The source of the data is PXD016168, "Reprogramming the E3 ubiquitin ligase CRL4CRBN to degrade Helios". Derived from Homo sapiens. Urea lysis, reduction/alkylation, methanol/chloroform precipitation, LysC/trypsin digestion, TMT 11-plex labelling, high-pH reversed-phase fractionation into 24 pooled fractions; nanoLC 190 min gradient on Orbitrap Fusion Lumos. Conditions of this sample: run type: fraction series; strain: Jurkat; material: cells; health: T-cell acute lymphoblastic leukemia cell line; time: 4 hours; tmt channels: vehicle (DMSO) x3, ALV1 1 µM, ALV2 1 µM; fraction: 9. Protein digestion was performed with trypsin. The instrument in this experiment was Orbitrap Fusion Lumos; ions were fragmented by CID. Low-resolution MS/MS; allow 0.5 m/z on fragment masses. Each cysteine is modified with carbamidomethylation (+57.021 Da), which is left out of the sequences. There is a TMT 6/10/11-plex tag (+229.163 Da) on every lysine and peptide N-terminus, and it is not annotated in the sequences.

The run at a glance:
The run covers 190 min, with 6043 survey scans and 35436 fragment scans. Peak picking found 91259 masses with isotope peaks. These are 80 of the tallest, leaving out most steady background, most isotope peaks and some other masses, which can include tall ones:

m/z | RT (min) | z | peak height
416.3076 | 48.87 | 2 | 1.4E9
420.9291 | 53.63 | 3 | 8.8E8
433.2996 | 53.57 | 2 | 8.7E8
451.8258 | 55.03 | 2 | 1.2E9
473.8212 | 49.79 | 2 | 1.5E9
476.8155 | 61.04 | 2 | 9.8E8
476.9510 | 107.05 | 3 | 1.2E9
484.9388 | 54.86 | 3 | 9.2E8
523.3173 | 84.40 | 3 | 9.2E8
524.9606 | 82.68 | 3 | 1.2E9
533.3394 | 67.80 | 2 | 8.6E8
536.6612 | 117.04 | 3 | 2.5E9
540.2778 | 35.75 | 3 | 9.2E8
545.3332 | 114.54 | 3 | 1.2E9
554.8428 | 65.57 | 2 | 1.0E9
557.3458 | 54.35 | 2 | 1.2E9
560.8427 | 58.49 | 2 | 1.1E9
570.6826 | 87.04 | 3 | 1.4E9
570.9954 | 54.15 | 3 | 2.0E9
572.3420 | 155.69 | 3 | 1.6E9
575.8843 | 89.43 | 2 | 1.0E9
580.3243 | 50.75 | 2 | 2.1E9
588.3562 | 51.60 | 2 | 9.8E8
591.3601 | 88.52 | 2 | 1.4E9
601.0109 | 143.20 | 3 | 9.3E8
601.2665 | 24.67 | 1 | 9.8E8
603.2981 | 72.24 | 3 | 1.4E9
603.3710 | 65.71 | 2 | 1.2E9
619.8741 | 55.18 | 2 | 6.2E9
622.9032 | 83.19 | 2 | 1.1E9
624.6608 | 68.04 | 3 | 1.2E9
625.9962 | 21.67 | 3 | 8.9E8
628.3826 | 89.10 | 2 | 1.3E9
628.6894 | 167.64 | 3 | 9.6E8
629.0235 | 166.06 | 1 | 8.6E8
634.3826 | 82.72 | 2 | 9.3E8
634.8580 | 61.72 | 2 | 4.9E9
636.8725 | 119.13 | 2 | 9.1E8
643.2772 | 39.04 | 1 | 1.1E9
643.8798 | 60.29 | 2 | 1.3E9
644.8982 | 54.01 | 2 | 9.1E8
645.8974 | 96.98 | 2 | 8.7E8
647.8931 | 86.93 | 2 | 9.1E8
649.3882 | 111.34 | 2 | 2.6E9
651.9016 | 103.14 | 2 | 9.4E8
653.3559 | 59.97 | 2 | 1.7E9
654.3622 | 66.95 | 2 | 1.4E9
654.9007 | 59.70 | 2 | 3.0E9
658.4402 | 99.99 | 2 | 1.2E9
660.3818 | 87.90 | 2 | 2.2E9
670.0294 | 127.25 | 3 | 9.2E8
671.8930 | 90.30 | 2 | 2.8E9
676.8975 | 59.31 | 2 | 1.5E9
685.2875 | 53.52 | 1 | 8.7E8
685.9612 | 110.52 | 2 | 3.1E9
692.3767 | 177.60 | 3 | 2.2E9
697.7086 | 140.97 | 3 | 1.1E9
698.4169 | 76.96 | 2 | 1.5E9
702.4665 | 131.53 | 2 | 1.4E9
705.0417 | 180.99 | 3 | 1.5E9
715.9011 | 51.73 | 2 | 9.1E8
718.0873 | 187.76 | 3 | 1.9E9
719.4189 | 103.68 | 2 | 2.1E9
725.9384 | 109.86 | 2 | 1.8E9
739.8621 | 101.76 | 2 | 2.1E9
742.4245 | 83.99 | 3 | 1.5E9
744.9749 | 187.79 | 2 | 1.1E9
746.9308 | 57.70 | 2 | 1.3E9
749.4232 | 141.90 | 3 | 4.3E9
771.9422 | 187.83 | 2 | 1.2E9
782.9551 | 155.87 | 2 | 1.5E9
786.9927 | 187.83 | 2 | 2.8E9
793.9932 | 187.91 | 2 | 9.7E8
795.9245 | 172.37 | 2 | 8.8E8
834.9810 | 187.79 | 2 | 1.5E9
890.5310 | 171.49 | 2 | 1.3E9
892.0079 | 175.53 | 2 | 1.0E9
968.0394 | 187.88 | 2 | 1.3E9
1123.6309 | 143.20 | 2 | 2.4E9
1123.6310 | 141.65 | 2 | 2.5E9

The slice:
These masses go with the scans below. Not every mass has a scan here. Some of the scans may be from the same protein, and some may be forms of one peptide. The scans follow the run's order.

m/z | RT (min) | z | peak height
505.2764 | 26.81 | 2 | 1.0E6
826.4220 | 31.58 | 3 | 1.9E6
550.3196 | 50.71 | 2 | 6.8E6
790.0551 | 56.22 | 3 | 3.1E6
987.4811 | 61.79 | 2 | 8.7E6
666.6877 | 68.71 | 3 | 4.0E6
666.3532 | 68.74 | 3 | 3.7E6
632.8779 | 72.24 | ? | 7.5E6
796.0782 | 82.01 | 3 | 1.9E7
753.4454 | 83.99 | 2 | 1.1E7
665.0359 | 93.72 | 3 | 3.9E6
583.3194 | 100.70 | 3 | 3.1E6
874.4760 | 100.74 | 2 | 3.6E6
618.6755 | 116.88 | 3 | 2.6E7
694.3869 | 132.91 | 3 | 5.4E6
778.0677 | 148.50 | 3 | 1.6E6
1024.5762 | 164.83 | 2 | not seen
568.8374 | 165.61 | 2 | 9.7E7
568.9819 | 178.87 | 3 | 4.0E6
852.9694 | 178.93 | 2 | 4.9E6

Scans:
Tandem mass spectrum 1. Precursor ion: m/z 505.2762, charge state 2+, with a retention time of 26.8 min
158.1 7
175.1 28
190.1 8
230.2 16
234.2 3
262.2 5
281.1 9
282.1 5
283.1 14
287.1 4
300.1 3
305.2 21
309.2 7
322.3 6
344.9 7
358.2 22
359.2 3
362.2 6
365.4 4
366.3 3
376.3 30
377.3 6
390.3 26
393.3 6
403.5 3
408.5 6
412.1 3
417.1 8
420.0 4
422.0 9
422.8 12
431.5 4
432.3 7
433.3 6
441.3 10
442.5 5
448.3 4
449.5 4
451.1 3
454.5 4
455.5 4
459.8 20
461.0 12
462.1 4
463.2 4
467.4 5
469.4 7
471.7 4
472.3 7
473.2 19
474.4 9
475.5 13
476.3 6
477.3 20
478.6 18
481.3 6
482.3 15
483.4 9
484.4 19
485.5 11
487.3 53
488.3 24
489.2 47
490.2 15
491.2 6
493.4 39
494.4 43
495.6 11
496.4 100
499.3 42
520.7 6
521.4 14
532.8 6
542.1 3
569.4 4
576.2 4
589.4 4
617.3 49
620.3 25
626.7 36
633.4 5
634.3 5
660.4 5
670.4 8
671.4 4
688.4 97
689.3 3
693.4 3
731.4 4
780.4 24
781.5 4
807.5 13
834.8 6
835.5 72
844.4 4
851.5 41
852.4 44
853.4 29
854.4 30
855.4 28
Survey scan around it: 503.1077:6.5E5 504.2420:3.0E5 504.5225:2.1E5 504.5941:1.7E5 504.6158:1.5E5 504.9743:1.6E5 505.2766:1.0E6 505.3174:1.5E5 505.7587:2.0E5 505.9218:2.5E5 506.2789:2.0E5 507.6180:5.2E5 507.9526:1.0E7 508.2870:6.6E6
Proposed peptides:
1) MAGQAFR - 55%
2) none of these - 45%
Peak assignments:
m/z 496.4: parent-H2O++
m/z 688.4: b_5+
m/z 835.5: b_6+
m/z 617.3: b_4+
m/z 489.2: b_3+
m/z 175.1: y_1+
m/z 305.2: y_2-NH3+
m/z 490.2: b_3+ M+1
m/z 521.4: y_4+
m/z 670.4: b_5-H2O+
m/z 432.3: b_2+
m/z 158.1: y_1-NH3+
m/z 393.3: y_3+
m/z 322.3: y_2+
m/z 689.3: b_5+ M+1

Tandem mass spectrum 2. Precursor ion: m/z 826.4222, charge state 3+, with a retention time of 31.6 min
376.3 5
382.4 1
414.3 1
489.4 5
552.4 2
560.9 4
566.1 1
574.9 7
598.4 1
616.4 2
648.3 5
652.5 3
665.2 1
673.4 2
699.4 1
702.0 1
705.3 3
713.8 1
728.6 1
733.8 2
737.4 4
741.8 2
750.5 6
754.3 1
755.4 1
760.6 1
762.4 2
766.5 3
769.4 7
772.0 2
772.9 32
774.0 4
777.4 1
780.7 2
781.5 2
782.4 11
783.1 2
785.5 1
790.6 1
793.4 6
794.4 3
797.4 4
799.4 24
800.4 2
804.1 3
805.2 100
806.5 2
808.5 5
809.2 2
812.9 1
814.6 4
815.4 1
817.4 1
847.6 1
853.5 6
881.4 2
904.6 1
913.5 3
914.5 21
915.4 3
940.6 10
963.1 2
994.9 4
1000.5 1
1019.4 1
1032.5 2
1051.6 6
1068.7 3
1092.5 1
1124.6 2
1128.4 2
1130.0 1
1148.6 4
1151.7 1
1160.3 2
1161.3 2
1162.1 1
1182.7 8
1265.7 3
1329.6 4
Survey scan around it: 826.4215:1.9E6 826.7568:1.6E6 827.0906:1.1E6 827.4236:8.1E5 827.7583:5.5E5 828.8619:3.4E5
Proposed peptides:
1) PSPSTTNPHM[+15.9949]NQSSNYLK - 99%
Peak assignments:
m/z 914.5: b_7+
m/z 782.4: y_11++ or b_6-H2O+
m/z 940.6: y_6+
m/z 1182.7: y_8+
m/z 574.9: b_9++
m/z 769.4: b_12++
m/z 853.5: y_5+
m/z 648.3: b_10++
m/z 376.3: y_1+
m/z 489.4: y_2+
m/z 1329.6: y_9+
m/z 994.9: b_16++
m/z 1148.6: b_9+
m/z 1068.7: y_7+
m/z 705.3: b_11++
m/z 766.5: y_4+
m/z 915.4: b_7+ M+1
m/z 652.5: y_3+
m/z 913.5: b_15++

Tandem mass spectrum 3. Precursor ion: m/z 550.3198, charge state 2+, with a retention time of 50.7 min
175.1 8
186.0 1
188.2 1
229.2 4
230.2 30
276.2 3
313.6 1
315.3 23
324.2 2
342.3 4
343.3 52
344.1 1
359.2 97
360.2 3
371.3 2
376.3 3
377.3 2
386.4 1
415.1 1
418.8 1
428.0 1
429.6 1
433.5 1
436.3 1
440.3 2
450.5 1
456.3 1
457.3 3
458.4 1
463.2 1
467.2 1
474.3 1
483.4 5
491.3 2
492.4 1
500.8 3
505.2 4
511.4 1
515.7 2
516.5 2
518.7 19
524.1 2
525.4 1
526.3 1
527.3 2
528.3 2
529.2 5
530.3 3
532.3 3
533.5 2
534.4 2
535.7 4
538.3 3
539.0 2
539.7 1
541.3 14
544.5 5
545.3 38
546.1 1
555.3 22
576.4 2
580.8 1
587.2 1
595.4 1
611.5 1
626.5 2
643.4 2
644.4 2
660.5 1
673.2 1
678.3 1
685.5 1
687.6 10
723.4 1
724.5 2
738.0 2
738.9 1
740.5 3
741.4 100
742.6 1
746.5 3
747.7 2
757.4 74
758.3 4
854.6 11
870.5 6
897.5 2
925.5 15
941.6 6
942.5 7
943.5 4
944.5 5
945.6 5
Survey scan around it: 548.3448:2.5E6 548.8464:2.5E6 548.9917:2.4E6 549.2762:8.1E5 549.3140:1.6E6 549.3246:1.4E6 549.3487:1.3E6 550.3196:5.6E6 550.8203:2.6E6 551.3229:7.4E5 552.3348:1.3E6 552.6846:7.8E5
Proposed peptides:
1) LPDADLAR - 99%
Peak assignments:
m/z 741.4: b_5+
m/z 359.2: y_3+
m/z 757.4: y_7+
m/z 343.3: b_1+
m/z 545.3: y_5+
m/z 315.3: a_1+
m/z 555.3: b_3+
m/z 925.5: b_7+
m/z 541.3: parent-H2O++
m/z 854.6: b_6+
m/z 175.1: y_1+
m/z 342.3: y_3-NH3+
m/z 229.2: y_2-NH3+
m/z 758.3: y_7+ M+1
m/z 457.3: y_4-NH3+
m/z 360.2: y_3+ M+1
m/z 626.5: b_4+
m/z 546.1: y_5+ M+1
m/z 742.6: b_5+ M+1
m/z 458.4: y_4-NH3+ M+1

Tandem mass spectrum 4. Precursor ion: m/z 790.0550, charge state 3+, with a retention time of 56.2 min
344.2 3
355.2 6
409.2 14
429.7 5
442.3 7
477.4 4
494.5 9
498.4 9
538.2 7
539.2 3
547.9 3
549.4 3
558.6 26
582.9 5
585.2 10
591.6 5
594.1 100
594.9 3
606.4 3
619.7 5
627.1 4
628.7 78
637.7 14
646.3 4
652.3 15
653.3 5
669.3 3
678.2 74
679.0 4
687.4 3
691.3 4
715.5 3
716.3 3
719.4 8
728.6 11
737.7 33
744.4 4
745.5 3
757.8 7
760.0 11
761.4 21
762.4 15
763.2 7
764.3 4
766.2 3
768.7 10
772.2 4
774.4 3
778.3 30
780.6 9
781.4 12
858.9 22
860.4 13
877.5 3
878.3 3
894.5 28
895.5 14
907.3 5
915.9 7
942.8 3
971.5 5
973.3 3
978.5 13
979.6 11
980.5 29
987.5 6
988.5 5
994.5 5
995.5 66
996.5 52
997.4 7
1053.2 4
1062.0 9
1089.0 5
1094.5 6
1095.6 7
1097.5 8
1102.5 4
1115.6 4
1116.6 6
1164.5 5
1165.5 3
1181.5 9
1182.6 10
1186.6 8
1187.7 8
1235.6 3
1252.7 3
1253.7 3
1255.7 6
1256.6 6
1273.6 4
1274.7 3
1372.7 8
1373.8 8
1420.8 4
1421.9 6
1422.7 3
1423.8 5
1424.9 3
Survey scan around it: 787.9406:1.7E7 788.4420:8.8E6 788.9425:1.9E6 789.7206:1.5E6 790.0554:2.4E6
Proposed peptides:
1) LVGM[+15.9949]DPEQASVTNQN[+0.9840]EYAR - 40%
2) LVGM[+15.9949]DPEQASVTN[+0.9840]QNEYAR - 25%
3) LVGM[+15.9949]DPEQASVTNQ[+0.9840]NEYAR - 15%
4) LVGM[+15.9949]DPEQASVTNQNEYAR picked at isotope +1 - 5%
5) none of these - 15%
Peak assignments (best match):
m/z 594.1: b_9++
m/z 628.7: b_10-H2O++
m/z 678.2: b_11-H2O++
m/z 996.5: y_8+
m/z 737.7: b_12++
m/z 980.5: b_16++
m/z 858.9: b_14++
m/z 761.4: b_5+
m/z 409.2: y_3+
m/z 637.7: b_10++
m/z 978.5: y_8-H2O+
m/z 781.4: y_6+
m/z 728.6: b_12-H2O++
m/z 1182.6: y_10+
m/z 1062.0: b_17++
m/z 494.5: b_7++
m/z 1097.5: b_18++ or b_8-H2O+
m/z 1373.8: b_11+ M+1
m/z 1186.6: b_9+
m/z 1372.7: b_11+
m/z 442.3: b_2+
m/z 1095.6: y_9+
m/z 997.4: y_8+ M+1
m/z 538.2: y_4+
m/z 987.5: b_7+
m/z 1115.6: b_8+
m/z 1273.6: b_10+
m/z 646.3: b_4+
m/z 691.3: y_12++
m/z 1235.6: y_11-H2O+
m/z 1274.7: b_10+ M+1

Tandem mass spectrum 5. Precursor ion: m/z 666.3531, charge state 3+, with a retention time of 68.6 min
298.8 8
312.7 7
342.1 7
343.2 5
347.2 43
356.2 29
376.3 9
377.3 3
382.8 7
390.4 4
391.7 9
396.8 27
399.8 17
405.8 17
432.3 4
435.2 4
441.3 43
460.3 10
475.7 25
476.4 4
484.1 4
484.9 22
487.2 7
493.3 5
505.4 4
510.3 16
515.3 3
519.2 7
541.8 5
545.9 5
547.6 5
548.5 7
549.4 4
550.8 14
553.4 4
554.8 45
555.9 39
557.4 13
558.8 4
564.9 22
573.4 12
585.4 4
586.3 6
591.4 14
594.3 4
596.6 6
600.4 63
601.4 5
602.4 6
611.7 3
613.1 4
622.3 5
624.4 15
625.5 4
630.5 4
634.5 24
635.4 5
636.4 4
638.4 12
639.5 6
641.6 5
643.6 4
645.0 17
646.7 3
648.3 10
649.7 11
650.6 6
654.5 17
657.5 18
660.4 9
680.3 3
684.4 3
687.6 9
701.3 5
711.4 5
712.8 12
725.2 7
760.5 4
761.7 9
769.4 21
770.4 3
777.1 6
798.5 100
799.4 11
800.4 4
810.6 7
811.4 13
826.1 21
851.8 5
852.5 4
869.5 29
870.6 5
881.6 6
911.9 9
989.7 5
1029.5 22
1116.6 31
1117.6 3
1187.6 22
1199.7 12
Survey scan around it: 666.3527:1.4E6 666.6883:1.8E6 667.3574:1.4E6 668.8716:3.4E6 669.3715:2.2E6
Proposed peptides:
1) LGSHSVASCAPQLLGDR - 99%
Peak assignments:
m/z 798.5: y_7+
m/z 600.4: b_10++
m/z 441.3: b_7++
m/z 347.2: y_3+
m/z 1116.6: y_10+
m/z 869.5: y_8+
m/z 356.2: b_5++
m/z 564.9: b_9++
m/z 1187.6: y_11+
m/z 1029.5: y_9+
m/z 484.9: b_8++
m/z 826.1: b_14++
m/z 769.4: b_13++
m/z 405.8: b_6++
m/z 399.8: y_7++
m/z 624.4: b_4+
m/z 591.4: b_10-H2O++
m/z 1199.7: b_10+
m/z 573.4: y_5+
m/z 712.8: b_12++
m/z 460.3: y_4+
m/z 911.9: b_16++
m/z 687.6: y_13++
m/z 660.4: parent-H2O+++
m/z 810.6: b_6+
m/z 881.6: b_7+
m/z 711.4: b_5+
m/z 701.3: y_6+
m/z 870.6: y_8+ M+1
m/z 625.5: b_4+ M+1
m/z 558.8: y_10++
m/z 515.3: y_9++
m/z 1117.6: y_10+ M+1
m/z 684.4: y_6-NH3+

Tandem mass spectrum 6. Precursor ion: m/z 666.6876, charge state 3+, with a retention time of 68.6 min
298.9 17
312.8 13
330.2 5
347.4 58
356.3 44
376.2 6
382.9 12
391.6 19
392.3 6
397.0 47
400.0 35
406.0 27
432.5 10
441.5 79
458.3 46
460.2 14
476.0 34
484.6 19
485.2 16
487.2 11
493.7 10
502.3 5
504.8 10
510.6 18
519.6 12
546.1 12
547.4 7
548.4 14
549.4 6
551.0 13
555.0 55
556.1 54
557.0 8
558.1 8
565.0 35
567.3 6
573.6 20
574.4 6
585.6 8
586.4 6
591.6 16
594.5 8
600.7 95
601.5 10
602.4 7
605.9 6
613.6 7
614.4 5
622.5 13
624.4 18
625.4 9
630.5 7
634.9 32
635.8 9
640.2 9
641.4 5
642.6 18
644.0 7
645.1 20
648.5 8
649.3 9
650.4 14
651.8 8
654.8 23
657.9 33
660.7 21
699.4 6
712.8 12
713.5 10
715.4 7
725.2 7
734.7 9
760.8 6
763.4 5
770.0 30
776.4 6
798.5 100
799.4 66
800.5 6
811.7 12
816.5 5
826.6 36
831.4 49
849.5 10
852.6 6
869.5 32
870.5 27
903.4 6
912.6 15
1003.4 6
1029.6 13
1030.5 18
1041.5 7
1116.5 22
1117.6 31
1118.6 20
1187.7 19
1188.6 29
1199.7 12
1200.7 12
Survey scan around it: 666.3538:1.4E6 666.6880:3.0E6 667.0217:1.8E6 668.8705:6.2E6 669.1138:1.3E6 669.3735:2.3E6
Proposed peptides:
1) LGSHSVASCAPQLLGDR picked at isotope +1 - 95%
Peak assignments:
m/z 798.5: y_7+
m/z 600.7: b_10++
m/z 441.5: b_7++
m/z 347.4: y_3+
m/z 356.3: b_5++
m/z 565.0: b_9++
m/z 400.0: y_7++ or b_2+
m/z 869.5: y_8+
m/z 406.0: b_6++
m/z 1116.5: y_10+
m/z 660.7: parent-H2O+++
m/z 573.6: y_5+
m/z 1187.7: y_11+
m/z 624.4: b_4+
m/z 485.2: b_8++
m/z 460.2: y_4+
m/z 312.8: b_4++
m/z 1029.6: y_9+
m/z 712.8: b_12++
m/z 1199.7: b_10+
m/z 487.2: b_3+
m/z 625.4: b_4+ M+1
m/z 649.3: b_11++
m/z 594.5: y_11++
m/z 644.0: y_12++
m/z 574.4: y_5+ M+1
m/z 330.2: y_3-NH3+

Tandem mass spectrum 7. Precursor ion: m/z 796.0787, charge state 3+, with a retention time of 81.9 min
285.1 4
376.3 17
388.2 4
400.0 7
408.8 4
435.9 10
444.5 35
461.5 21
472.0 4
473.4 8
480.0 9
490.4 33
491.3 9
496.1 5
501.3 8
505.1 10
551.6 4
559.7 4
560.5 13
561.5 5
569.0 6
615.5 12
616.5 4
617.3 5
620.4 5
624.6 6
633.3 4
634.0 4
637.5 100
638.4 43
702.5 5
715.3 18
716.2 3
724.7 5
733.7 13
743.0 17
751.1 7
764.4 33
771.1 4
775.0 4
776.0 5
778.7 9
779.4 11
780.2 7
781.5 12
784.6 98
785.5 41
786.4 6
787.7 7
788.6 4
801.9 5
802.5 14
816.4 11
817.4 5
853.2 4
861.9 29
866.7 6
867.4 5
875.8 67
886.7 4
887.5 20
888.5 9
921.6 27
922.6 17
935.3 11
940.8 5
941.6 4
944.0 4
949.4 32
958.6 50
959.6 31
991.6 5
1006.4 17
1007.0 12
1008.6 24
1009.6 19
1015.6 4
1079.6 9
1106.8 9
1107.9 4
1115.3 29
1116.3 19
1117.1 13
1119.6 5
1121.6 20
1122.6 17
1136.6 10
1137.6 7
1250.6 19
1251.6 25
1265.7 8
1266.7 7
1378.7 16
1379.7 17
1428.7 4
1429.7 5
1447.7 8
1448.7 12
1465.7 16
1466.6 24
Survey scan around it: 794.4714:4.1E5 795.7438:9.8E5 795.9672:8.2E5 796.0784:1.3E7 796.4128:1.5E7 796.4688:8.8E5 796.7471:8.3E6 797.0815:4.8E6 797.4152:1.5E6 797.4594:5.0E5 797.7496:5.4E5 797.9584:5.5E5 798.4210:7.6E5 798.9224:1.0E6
Proposed peptides:
1) GTLNSNAAYEQSHFFNK - 99%
Peak assignments:
m/z 637.5: y_3+
m/z 784.6: y_4+
m/z 875.8: b_14++
m/z 958.6: b_8+
m/z 638.4: y_3+ M+1
m/z 785.5: y_4+ M+1
m/z 444.5: b_7++
m/z 490.4: y_2+
m/z 949.4: b_15++
m/z 959.6: b_8+ M+1
m/z 921.6: y_5+
m/z 1008.6: y_6+
m/z 461.5: y_5++
m/z 1121.6: b_9+
m/z 887.5: b_7+
m/z 1250.6: b_10+
m/z 1009.6: y_6+ M+1
m/z 715.3: y_9++
m/z 922.6: y_5+ M+1
m/z 1122.6: b_9+ M+1
m/z 1006.4: b_16++
m/z 376.3: y_1+
m/z 1465.7: b_12+
m/z 1378.7: b_11+
m/z 733.7: b_12++
m/z 615.5: b_4+
m/z 1448.7: b_12-NH3+
m/z 816.4: b_6+
m/z 505.1: y_6++
m/z 1136.6: y_7+
m/z 888.5: b_7+ M+1
m/z 480.0: b_8++
m/z 491.3: y_2+ M+1
m/z 501.3: b_3+
m/z 1265.7: y_8+
m/z 1266.7: y_8+ M+1
m/z 1137.6: y_7+ M+1
m/z 801.9: b_13++
m/z 817.4: b_6+ M+1
m/z 702.5: b_5+
m/z 620.4: y_3-NH3+
m/z 1119.6: y_7-NH3+
m/z 633.3: y_8++
m/z 886.7: y_13++
m/z 388.2: b_2+
m/z 1428.7: y_9+
m/z 616.5: b_4+ M+1

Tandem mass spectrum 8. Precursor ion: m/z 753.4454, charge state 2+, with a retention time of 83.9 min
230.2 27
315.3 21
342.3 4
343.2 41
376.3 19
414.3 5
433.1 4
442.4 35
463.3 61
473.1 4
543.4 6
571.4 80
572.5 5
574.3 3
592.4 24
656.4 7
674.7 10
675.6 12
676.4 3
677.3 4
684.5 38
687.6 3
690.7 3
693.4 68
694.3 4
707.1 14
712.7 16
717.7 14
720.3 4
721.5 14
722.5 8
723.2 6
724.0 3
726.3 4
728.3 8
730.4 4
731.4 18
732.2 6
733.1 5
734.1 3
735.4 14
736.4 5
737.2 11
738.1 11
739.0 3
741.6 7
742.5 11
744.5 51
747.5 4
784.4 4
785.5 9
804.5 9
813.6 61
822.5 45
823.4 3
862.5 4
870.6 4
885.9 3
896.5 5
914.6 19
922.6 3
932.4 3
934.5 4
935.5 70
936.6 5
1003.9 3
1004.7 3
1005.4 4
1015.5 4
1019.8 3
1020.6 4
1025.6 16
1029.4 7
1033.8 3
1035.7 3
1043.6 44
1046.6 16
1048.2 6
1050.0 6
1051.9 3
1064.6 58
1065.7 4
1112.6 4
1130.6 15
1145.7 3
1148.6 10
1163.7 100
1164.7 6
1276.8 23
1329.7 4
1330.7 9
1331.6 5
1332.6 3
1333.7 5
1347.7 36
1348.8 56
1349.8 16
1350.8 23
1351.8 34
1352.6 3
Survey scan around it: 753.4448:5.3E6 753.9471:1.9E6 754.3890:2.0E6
Proposed peptides:
1) IVQ[+0.9840]LETESK - 99%
Peak assignments:
m/z 1163.7: y_8+
m/z 571.4: b_3+
m/z 935.5: y_6+
m/z 693.4: y_4+
m/z 463.3: y_2+
m/z 813.6: b_5+
m/z 1064.6: y_7+
m/z 744.5: parent-H2O++
m/z 822.5: y_5+
m/z 1043.6: b_7+
m/z 343.2: b_1+
m/z 684.5: b_4+
m/z 442.4: b_2+
m/z 592.4: y_3+
m/z 315.3: a_1+
m/z 376.3: y_1+
m/z 914.6: b_6+
m/z 1025.6: b_7-H2O+
m/z 1046.6: y_7-H2O+
m/z 1130.6: b_8+
m/z 785.5: a_5+
m/z 804.5: y_5-H2O+
m/z 543.4: a_3+
m/z 1164.7: y_8+ M+1
m/z 414.3: a_2+
m/z 572.5: b_3+ M+1
m/z 896.5: b_6-H2O+
m/z 936.6: y_6+ M+1
m/z 1065.7: y_7+ M+1
m/z 1112.6: b_8-H2O+
m/z 694.3: y_4+ M+1
m/z 574.3: y_3-H2O+
m/z 823.4: y_5+ M+1
m/z 1145.7: y_8-H2O+

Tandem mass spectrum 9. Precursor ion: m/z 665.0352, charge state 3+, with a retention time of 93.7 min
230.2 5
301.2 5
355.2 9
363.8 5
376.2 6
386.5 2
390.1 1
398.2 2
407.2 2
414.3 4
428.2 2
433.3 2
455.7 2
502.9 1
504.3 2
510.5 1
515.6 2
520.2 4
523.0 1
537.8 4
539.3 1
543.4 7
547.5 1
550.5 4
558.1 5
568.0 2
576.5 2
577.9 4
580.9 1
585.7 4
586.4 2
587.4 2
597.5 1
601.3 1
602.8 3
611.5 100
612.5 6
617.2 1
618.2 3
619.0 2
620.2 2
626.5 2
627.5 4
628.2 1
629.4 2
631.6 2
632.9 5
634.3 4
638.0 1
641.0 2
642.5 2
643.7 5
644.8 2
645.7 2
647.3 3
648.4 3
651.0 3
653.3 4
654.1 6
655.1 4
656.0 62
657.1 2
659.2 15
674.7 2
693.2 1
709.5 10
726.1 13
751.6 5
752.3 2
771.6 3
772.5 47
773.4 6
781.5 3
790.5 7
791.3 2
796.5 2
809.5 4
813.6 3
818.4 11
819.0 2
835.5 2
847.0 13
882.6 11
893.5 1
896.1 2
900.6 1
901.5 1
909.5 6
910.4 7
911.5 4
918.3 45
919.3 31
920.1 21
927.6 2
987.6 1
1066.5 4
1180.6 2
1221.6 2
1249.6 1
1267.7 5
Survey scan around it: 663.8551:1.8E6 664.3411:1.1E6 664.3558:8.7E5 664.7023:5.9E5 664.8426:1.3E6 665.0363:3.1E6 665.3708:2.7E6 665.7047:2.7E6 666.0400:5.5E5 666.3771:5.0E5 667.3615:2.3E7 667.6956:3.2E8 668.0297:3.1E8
Proposed peptides:
1) ALENDFFNSPPRK - 99%
Peak assignments:
m/z 611.5: y_8++ or y_3-H2O+
m/z 772.5: b_5+
m/z 659.2: parent-H2O+++
m/z 726.1: y_10++
m/z 847.0: y_12++
m/z 709.5: y_4-NH3+
m/z 790.5: y_11++
m/z 543.4: b_3+
m/z 773.4: b_5+ M+1
m/z 376.2: y_1+
m/z 1267.7: b_9+
m/z 301.2: b_1+
m/z 809.5: b_12++
m/z 414.3: b_2+
m/z 537.8: y_7++
m/z 1066.5: b_7+
m/z 813.6: y_5+
m/z 1180.6: b_8+
m/z 629.4: y_3+

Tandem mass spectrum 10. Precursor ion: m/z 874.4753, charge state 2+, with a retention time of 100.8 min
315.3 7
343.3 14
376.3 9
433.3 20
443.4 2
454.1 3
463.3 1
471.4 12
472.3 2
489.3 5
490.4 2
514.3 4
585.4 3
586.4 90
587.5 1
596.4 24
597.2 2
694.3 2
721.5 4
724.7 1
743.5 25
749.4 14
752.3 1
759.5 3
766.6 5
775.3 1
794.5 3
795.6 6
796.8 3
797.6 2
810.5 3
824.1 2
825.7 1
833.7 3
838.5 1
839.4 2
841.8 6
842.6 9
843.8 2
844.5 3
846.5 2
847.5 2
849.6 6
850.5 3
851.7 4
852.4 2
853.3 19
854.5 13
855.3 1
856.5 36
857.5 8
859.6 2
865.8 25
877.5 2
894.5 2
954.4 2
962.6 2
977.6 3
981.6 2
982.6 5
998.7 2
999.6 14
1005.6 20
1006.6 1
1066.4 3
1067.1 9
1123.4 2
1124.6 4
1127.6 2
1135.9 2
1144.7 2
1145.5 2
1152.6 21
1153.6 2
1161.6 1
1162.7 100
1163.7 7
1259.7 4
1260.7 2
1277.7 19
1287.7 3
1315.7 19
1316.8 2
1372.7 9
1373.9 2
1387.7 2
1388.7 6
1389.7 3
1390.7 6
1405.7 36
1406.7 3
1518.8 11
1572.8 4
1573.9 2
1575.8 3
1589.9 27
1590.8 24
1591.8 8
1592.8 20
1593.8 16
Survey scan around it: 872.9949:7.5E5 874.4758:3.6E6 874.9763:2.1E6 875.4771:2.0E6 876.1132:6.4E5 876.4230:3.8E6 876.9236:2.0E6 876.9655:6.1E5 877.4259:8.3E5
Proposed peptides:
1) IQDYQQFYGK - 99%
Peak assignments:
m/z 1162.7: y_7+
m/z 586.4: b_3+
m/z 1405.7: y_9+
m/z 743.5: y_4+
m/z 865.8: parent-H2O++
m/z 596.4: y_3+
m/z 1152.6: b_7+
m/z 1005.6: b_6+
m/z 433.3: y_2+
m/z 1315.7: b_8+
m/z 1277.7: y_8+
m/z 749.4: b_4+
m/z 343.3: b_1+
m/z 999.6: y_6+
m/z 471.4: b_2+
m/z 1372.7: b_9+
m/z 376.3: y_1+
m/z 315.3: a_1+
m/z 1163.7: y_7+ M+1
m/z 1388.7: y_9-NH3+
m/z 849.6: a_5+
m/z 982.6: y_6-NH3+
m/z 1124.6: a_7+
m/z 721.5: a_4+
m/z 1259.7: y_8-H2O+
m/z 977.6: a_6+
m/z 1406.7: y_9+ M+1
m/z 1287.7: a_8+
m/z 1389.7: y_9-NH3+ M+1
m/z 859.6: b_5-H2O+
m/z 1316.8: b_8+ M+1
m/z 877.5: b_5+
m/z 443.4: a_2+
m/z 1153.6: b_7+ M+1
m/z 472.3: b_2+ M+1
m/z 1373.9: b_9+ M+1
m/z 597.2: y_3+ M+1
m/z 1006.6: b_6+ M+1
m/z 587.5: b_3+ M+1

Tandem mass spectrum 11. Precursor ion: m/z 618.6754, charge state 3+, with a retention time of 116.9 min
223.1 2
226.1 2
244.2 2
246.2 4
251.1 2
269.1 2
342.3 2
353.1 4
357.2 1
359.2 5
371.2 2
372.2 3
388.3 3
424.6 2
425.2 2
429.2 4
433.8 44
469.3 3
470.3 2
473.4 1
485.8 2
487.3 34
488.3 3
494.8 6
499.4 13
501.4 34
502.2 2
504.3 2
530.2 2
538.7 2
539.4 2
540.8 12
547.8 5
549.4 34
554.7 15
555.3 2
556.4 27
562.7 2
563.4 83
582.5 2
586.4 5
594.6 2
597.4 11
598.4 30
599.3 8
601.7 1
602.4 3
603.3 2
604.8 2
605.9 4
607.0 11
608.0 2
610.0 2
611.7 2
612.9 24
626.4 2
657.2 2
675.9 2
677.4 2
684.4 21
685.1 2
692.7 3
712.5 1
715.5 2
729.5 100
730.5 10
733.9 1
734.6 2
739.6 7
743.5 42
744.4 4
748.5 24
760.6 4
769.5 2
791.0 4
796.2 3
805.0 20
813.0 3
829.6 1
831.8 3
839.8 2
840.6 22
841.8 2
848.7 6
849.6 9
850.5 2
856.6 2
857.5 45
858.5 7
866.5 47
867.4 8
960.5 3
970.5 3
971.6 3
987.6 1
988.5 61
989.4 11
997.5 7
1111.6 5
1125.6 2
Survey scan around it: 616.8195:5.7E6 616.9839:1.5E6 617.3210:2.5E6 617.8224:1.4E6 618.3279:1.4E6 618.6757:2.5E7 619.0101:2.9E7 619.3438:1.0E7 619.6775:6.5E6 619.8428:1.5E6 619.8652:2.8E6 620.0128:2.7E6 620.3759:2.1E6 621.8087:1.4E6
Proposed peptides:
1) SALLENMHIEQLAR - 99%
Peak assignments:
m/z 729.5: y_6+
m/z 563.4: b_8++
m/z 988.5: b_7+
m/z 866.5: y_7+
m/z 857.5: b_6+
m/z 433.8: y_7++
m/z 743.5: b_5+
m/z 501.4: b_3+
m/z 487.3: y_4+
m/z 598.4: y_5-H2O+
m/z 556.4: y_9++
m/z 748.5: b_11++
m/z 612.9: parent-H2O+++
m/z 840.6: b_13++ or b_6-NH3+
m/z 684.4: b_10++
m/z 805.0: b_12++
m/z 499.4: y_8++
m/z 597.4: b_4-NH3+
m/z 989.4: b_7+ M+1
m/z 730.5: y_6+ M+1
m/z 867.4: y_7+ M+1
m/z 997.5: y_8+
m/z 858.5: b_6+ M+1
m/z 494.8: b_7++
m/z 1111.6: y_9+
m/z 359.2: y_3+
m/z 744.4: b_5+ M+1
m/z 246.2: y_2+
m/z 388.3: b_2+
m/z 970.5: b_7-H2O+
m/z 469.3: y_4-H2O+
m/z 488.3: y_4+ M+1
m/z 342.3: y_3-NH3+
m/z 677.4: y_11++
m/z 502.2: b_3+ M+1
m/z 1125.6: b_8+

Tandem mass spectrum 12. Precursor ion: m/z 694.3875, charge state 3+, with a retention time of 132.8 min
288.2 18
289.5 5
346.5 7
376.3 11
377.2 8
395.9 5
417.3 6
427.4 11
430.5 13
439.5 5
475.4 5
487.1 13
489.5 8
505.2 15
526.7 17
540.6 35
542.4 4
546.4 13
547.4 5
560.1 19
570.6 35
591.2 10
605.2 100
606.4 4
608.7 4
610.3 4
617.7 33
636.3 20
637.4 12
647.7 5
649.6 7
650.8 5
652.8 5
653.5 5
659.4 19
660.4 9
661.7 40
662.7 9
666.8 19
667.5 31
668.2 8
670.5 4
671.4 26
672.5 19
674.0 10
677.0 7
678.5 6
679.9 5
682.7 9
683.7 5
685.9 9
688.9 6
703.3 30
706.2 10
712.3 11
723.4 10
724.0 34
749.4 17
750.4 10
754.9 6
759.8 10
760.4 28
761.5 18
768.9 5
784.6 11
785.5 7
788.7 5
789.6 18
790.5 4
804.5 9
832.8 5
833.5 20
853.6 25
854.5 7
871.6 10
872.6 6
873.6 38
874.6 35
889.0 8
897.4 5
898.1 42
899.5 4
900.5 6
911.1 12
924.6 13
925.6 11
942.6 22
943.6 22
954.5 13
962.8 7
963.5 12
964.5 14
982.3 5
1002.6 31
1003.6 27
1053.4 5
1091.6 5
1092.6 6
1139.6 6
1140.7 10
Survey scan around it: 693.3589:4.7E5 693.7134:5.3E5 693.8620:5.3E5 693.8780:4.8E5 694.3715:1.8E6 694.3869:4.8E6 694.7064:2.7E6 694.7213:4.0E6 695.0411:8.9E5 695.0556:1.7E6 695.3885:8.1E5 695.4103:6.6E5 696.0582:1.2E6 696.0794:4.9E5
Proposed peptides:
1) IQAEISAHELTLEELR - 99%
Peak assignments:
m/z 605.2: b_9++
m/z 661.7: b_10++
m/z 873.6: y_7+
m/z 570.6: y_9++
m/z 540.6: b_8++
m/z 1002.6: y_8+
m/z 760.4: y_6+
m/z 671.4: b_4+
m/z 942.6: b_7+
m/z 659.4: y_5+
m/z 288.2: y_2+
m/z 761.5: y_6+ M+1
m/z 924.6: b_7-H2O+
m/z 546.4: y_4+
m/z 784.6: b_5+
m/z 712.3: b_11++
m/z 871.6: b_6+
m/z 706.2: y_12++
m/z 660.4: y_5+ M+1
m/z 785.5: b_5+ M+1
m/z 649.6: y_11++
m/z 417.3: y_3+
m/z 872.6: b_6+ M+1
m/z 1139.6: y_9+
m/z 547.4: y_4+ M+1
m/z 653.5: b_4-H2O+
m/z 542.4: b_3+

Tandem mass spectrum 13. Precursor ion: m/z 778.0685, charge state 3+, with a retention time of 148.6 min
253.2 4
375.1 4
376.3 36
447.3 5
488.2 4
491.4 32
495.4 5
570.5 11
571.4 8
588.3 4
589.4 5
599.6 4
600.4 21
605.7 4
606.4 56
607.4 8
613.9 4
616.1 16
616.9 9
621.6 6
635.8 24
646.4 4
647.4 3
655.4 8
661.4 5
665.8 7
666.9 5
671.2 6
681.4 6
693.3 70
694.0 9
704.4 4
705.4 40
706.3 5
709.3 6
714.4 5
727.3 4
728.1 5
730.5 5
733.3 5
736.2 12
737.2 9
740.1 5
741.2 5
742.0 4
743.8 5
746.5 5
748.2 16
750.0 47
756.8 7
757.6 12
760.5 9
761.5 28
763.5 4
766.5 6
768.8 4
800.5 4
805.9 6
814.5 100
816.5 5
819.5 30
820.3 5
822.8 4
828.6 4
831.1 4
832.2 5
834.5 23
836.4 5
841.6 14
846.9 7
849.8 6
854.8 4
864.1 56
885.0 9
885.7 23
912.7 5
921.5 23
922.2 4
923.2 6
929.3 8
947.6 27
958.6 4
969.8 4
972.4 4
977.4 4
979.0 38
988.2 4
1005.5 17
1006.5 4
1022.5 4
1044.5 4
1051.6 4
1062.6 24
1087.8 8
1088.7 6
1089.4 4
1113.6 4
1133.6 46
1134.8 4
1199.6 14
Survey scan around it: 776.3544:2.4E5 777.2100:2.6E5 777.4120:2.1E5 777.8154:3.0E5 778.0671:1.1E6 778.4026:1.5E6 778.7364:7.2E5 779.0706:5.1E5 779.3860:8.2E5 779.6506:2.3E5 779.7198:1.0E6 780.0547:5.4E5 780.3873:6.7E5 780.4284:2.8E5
Proposed peptides:
1) EEFLAWQHDLEVN[+0.9840]DK - 99%
Peak assignments:
m/z 814.5: b_11++
m/z 693.3: b_9++
m/z 606.4: y_3+
m/z 864.1: b_12++
m/z 750.0: b_10++
m/z 1133.6: b_7+
m/z 705.4: y_4+
m/z 979.0: b_14++
m/z 376.3: y_1+
m/z 491.4: y_2+
m/z 819.5: b_5+
m/z 947.6: y_6+
m/z 635.8: b_8++
m/z 1062.6: y_7+
m/z 834.5: y_5+
m/z 921.5: b_13++
m/z 600.4: y_8++
m/z 1005.5: b_6+
m/z 1199.6: y_8+
m/z 757.6: y_10++
m/z 655.4: y_9-H2O++
m/z 923.2: y_13++
m/z 820.3: b_5+ M+1
m/z 589.4: y_3-NH3+
m/z 706.3: y_4+ M+1
m/z 1134.8: b_7+ M+1
m/z 1006.5: b_6+ M+1

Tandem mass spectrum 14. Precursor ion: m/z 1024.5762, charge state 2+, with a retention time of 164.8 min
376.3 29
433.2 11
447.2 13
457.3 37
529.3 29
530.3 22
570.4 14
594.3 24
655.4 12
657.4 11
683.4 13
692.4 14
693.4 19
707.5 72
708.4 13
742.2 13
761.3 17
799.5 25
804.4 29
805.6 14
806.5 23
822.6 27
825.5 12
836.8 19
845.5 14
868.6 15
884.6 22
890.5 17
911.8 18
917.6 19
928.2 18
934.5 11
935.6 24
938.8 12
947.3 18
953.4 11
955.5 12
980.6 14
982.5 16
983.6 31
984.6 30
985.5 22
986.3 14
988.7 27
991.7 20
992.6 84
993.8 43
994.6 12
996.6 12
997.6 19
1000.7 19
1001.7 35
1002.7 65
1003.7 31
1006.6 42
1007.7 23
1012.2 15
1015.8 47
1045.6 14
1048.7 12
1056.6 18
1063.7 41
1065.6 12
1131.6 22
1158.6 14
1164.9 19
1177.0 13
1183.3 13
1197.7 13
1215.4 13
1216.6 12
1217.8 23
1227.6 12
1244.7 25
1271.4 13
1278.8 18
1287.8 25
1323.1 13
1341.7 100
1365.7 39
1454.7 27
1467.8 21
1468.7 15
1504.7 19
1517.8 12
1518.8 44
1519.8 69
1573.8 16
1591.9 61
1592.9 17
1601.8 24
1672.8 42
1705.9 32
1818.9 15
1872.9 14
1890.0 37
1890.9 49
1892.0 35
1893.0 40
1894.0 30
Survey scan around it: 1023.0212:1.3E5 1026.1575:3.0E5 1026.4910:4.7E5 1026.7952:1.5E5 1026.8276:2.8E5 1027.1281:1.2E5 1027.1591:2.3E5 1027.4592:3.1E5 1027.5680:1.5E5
Proposed peptides:
1) LNPESNTAGLDIFAK - 99%
Peak assignments:
m/z 1341.7: b_11+
m/z 992.6: y_7+
m/z 707.5: y_4+
m/z 1591.9: y_13+
m/z 1015.8: parent-H2O++
m/z 993.8: y_7+ M+1
m/z 1672.8: b_14+
m/z 1063.7: y_8+
m/z 1365.7: y_11+
m/z 457.3: b_2+
m/z 1705.9: y_14+
m/z 376.3: y_1+
m/z 822.6: y_5+
m/z 1454.7: b_12+
m/z 935.6: y_6+
m/z 1601.8: b_13+
m/z 594.3: y_3+
m/z 884.6: b_6+
m/z 1278.8: y_10+
m/z 1056.6: b_8+
m/z 1592.9: y_13+ M+1
m/z 1573.8: y_13-H2O+ or a_13+
m/z 1045.6: y_8-H2O+
m/z 708.4: y_4+ M+1
m/z 683.4: b_4+
m/z 447.2: y_2+
m/z 655.4: a_4+

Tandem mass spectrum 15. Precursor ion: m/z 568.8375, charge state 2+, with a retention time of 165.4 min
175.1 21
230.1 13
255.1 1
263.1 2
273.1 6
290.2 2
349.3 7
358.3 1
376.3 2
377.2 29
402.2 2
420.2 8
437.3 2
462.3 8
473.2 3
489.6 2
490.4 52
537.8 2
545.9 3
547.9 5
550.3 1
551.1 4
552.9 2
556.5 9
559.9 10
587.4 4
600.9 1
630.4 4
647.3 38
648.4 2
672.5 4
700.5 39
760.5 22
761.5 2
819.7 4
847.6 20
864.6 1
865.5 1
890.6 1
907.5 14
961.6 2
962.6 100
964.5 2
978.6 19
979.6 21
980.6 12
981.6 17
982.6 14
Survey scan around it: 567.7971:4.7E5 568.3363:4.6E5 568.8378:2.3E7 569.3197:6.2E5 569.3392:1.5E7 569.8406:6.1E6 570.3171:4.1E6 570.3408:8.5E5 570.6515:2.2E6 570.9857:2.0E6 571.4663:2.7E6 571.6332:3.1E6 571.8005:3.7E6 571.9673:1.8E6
Proposed peptides:
1) FLPLFDR - 99%
Peak assignments:
m/z 962.6: b_6+
m/z 490.4: b_2+
m/z 700.5: b_4+
m/z 647.3: y_5+
m/z 377.2: b_1+
m/z 760.5: y_6+
m/z 175.1: y_1+
m/z 847.6: b_5+
m/z 559.9: parent-H2O++
m/z 420.2: y_3-NH3+
m/z 462.3: a_2+
m/z 349.3: a_1+
m/z 273.1: y_2-NH3+
m/z 672.5: a_4+
m/z 587.4: b_3+
m/z 630.4: y_5-NH3+
m/z 437.3: y_3+
m/z 761.5: y_6+ M+1
m/z 290.2: y_2+
m/z 648.4: y_5+ M+1

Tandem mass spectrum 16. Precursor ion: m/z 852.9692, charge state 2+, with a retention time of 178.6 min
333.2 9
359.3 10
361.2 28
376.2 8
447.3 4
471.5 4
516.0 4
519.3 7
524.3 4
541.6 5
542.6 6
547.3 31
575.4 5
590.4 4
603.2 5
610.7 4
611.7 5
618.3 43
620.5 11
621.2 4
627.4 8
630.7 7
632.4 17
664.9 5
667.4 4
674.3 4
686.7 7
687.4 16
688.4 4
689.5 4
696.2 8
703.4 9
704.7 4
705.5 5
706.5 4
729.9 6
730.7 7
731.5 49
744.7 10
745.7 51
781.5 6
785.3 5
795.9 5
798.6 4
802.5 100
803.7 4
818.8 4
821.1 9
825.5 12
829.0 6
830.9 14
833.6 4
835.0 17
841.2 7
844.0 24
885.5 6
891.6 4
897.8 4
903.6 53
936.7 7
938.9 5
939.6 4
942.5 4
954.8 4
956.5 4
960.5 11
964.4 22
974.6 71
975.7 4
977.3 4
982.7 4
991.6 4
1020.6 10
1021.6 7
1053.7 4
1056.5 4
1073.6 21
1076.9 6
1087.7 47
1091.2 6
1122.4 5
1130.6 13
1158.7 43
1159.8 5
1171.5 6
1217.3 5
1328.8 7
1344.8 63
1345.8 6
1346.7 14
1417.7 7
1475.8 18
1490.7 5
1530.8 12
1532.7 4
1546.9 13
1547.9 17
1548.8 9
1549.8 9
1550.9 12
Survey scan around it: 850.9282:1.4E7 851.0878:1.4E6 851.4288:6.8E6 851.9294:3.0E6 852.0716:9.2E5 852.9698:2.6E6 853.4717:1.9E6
Proposed peptides:
1) MWALATGLGSEAIR - 99%
Peak assignments:
m/z 802.5: y_8+ or b_5+
m/z 974.6: y_10+
m/z 1344.8: y_13+
m/z 903.6: y_9+ or b_6+
m/z 745.7: y_7+
m/z 731.5: b_4+
m/z 1087.7: y_11+
m/z 618.3: b_3+
m/z 1158.7: y_12+
m/z 547.3: b_2+
m/z 361.2: b_1+
m/z 844.0: parent-H2O++
m/z 1073.6: b_8+
m/z 632.4: y_6+
m/z 1346.7: b_11+
m/z 1130.6: b_9+
m/z 1530.8: b_13+
m/z 960.5: b_7+
m/z 359.3: y_3+
m/z 333.2: a_1+
m/z 703.4: a_4+
m/z 519.3: a_2+
m/z 1417.7: b_12+
m/z 1328.8: b_11-H2O+
m/z 1345.8: y_13+ M+1
m/z 1159.8: y_12+ M+1
m/z 575.4: y_5+
m/z 975.7: y_10+ M+1
m/z 590.4: a_3+
m/z 942.5: b_7-H2O+
m/z 956.5: y_10-H2O+

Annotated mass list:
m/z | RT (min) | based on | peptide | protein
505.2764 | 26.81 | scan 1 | MAGQAFR (uncertain) | HSPE1, if the peptide is right
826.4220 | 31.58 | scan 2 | PSPSTTNPHM[+15.9949]NQSSNYLK | LRIF1
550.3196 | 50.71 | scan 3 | LPDADLAR | NCOA7
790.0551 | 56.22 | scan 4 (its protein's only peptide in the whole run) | LVGM[+15.9949]DPEQASVTNQN[+0.9840]EYAR (uncertain) | ZDHHC20 (rests on one peptide)
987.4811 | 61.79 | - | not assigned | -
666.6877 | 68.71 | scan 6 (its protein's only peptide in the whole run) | LGSHSVASCAPQLLGDR picked at isotope +1 | ZC3H3 (rests on one peptide)
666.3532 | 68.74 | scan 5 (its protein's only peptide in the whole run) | LGSHSVASCAPQLLGDR | ZC3H3 (rests on one peptide)
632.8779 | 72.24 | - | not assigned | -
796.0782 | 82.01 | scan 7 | GTLNSNAAYEQSHFFNK | LRIF1
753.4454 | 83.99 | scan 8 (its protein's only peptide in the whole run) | IVQ[+0.9840]LETESK | FBXO5 (rests on one peptide)
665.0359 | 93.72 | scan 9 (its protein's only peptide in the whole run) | ALENDFFNSPPRK | RRN3P2 (or a close relative) (rests on one peptide)
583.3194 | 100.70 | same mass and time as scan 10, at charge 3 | IQDYQQFYGK | DDX60L
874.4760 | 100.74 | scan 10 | IQDYQQFYGK | DDX60L
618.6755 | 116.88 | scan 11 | SALLENMHIEQLAR | NCOA7
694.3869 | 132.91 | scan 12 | IQAEISAHELTLEELR | UTRN
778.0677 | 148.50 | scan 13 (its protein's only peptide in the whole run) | EEFLAWQHDLEVN[+0.9840]DK | PRKAB1 (rests on one peptide)
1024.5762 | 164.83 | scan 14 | LNPESNTAGLDIFAK | CLIC1
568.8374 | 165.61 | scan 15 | FLPLFDR | HSPE1
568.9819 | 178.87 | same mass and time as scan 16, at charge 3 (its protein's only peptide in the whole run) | MWALATGLGSEAIR | PLEKHG4 (rests on one peptide)
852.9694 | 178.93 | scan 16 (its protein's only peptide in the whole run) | MWALATGLGSEAIR | PLEKHG4 (rests on one peptide)

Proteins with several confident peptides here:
- Scans 2 and 7: 2 peptides of Ligand-dependent nuclear receptor-interacting factor 1 (LRIF1, Q5T3J3). These scans cover residues 450-467 and 706-722 of its 769 residues.
- Scans 3 and 11: 2 peptides of Nuclear receptor coactivator 7 (NCOA7, Q8NI08). These scans cover residues 190-197 and 780-793 of its 942 residues.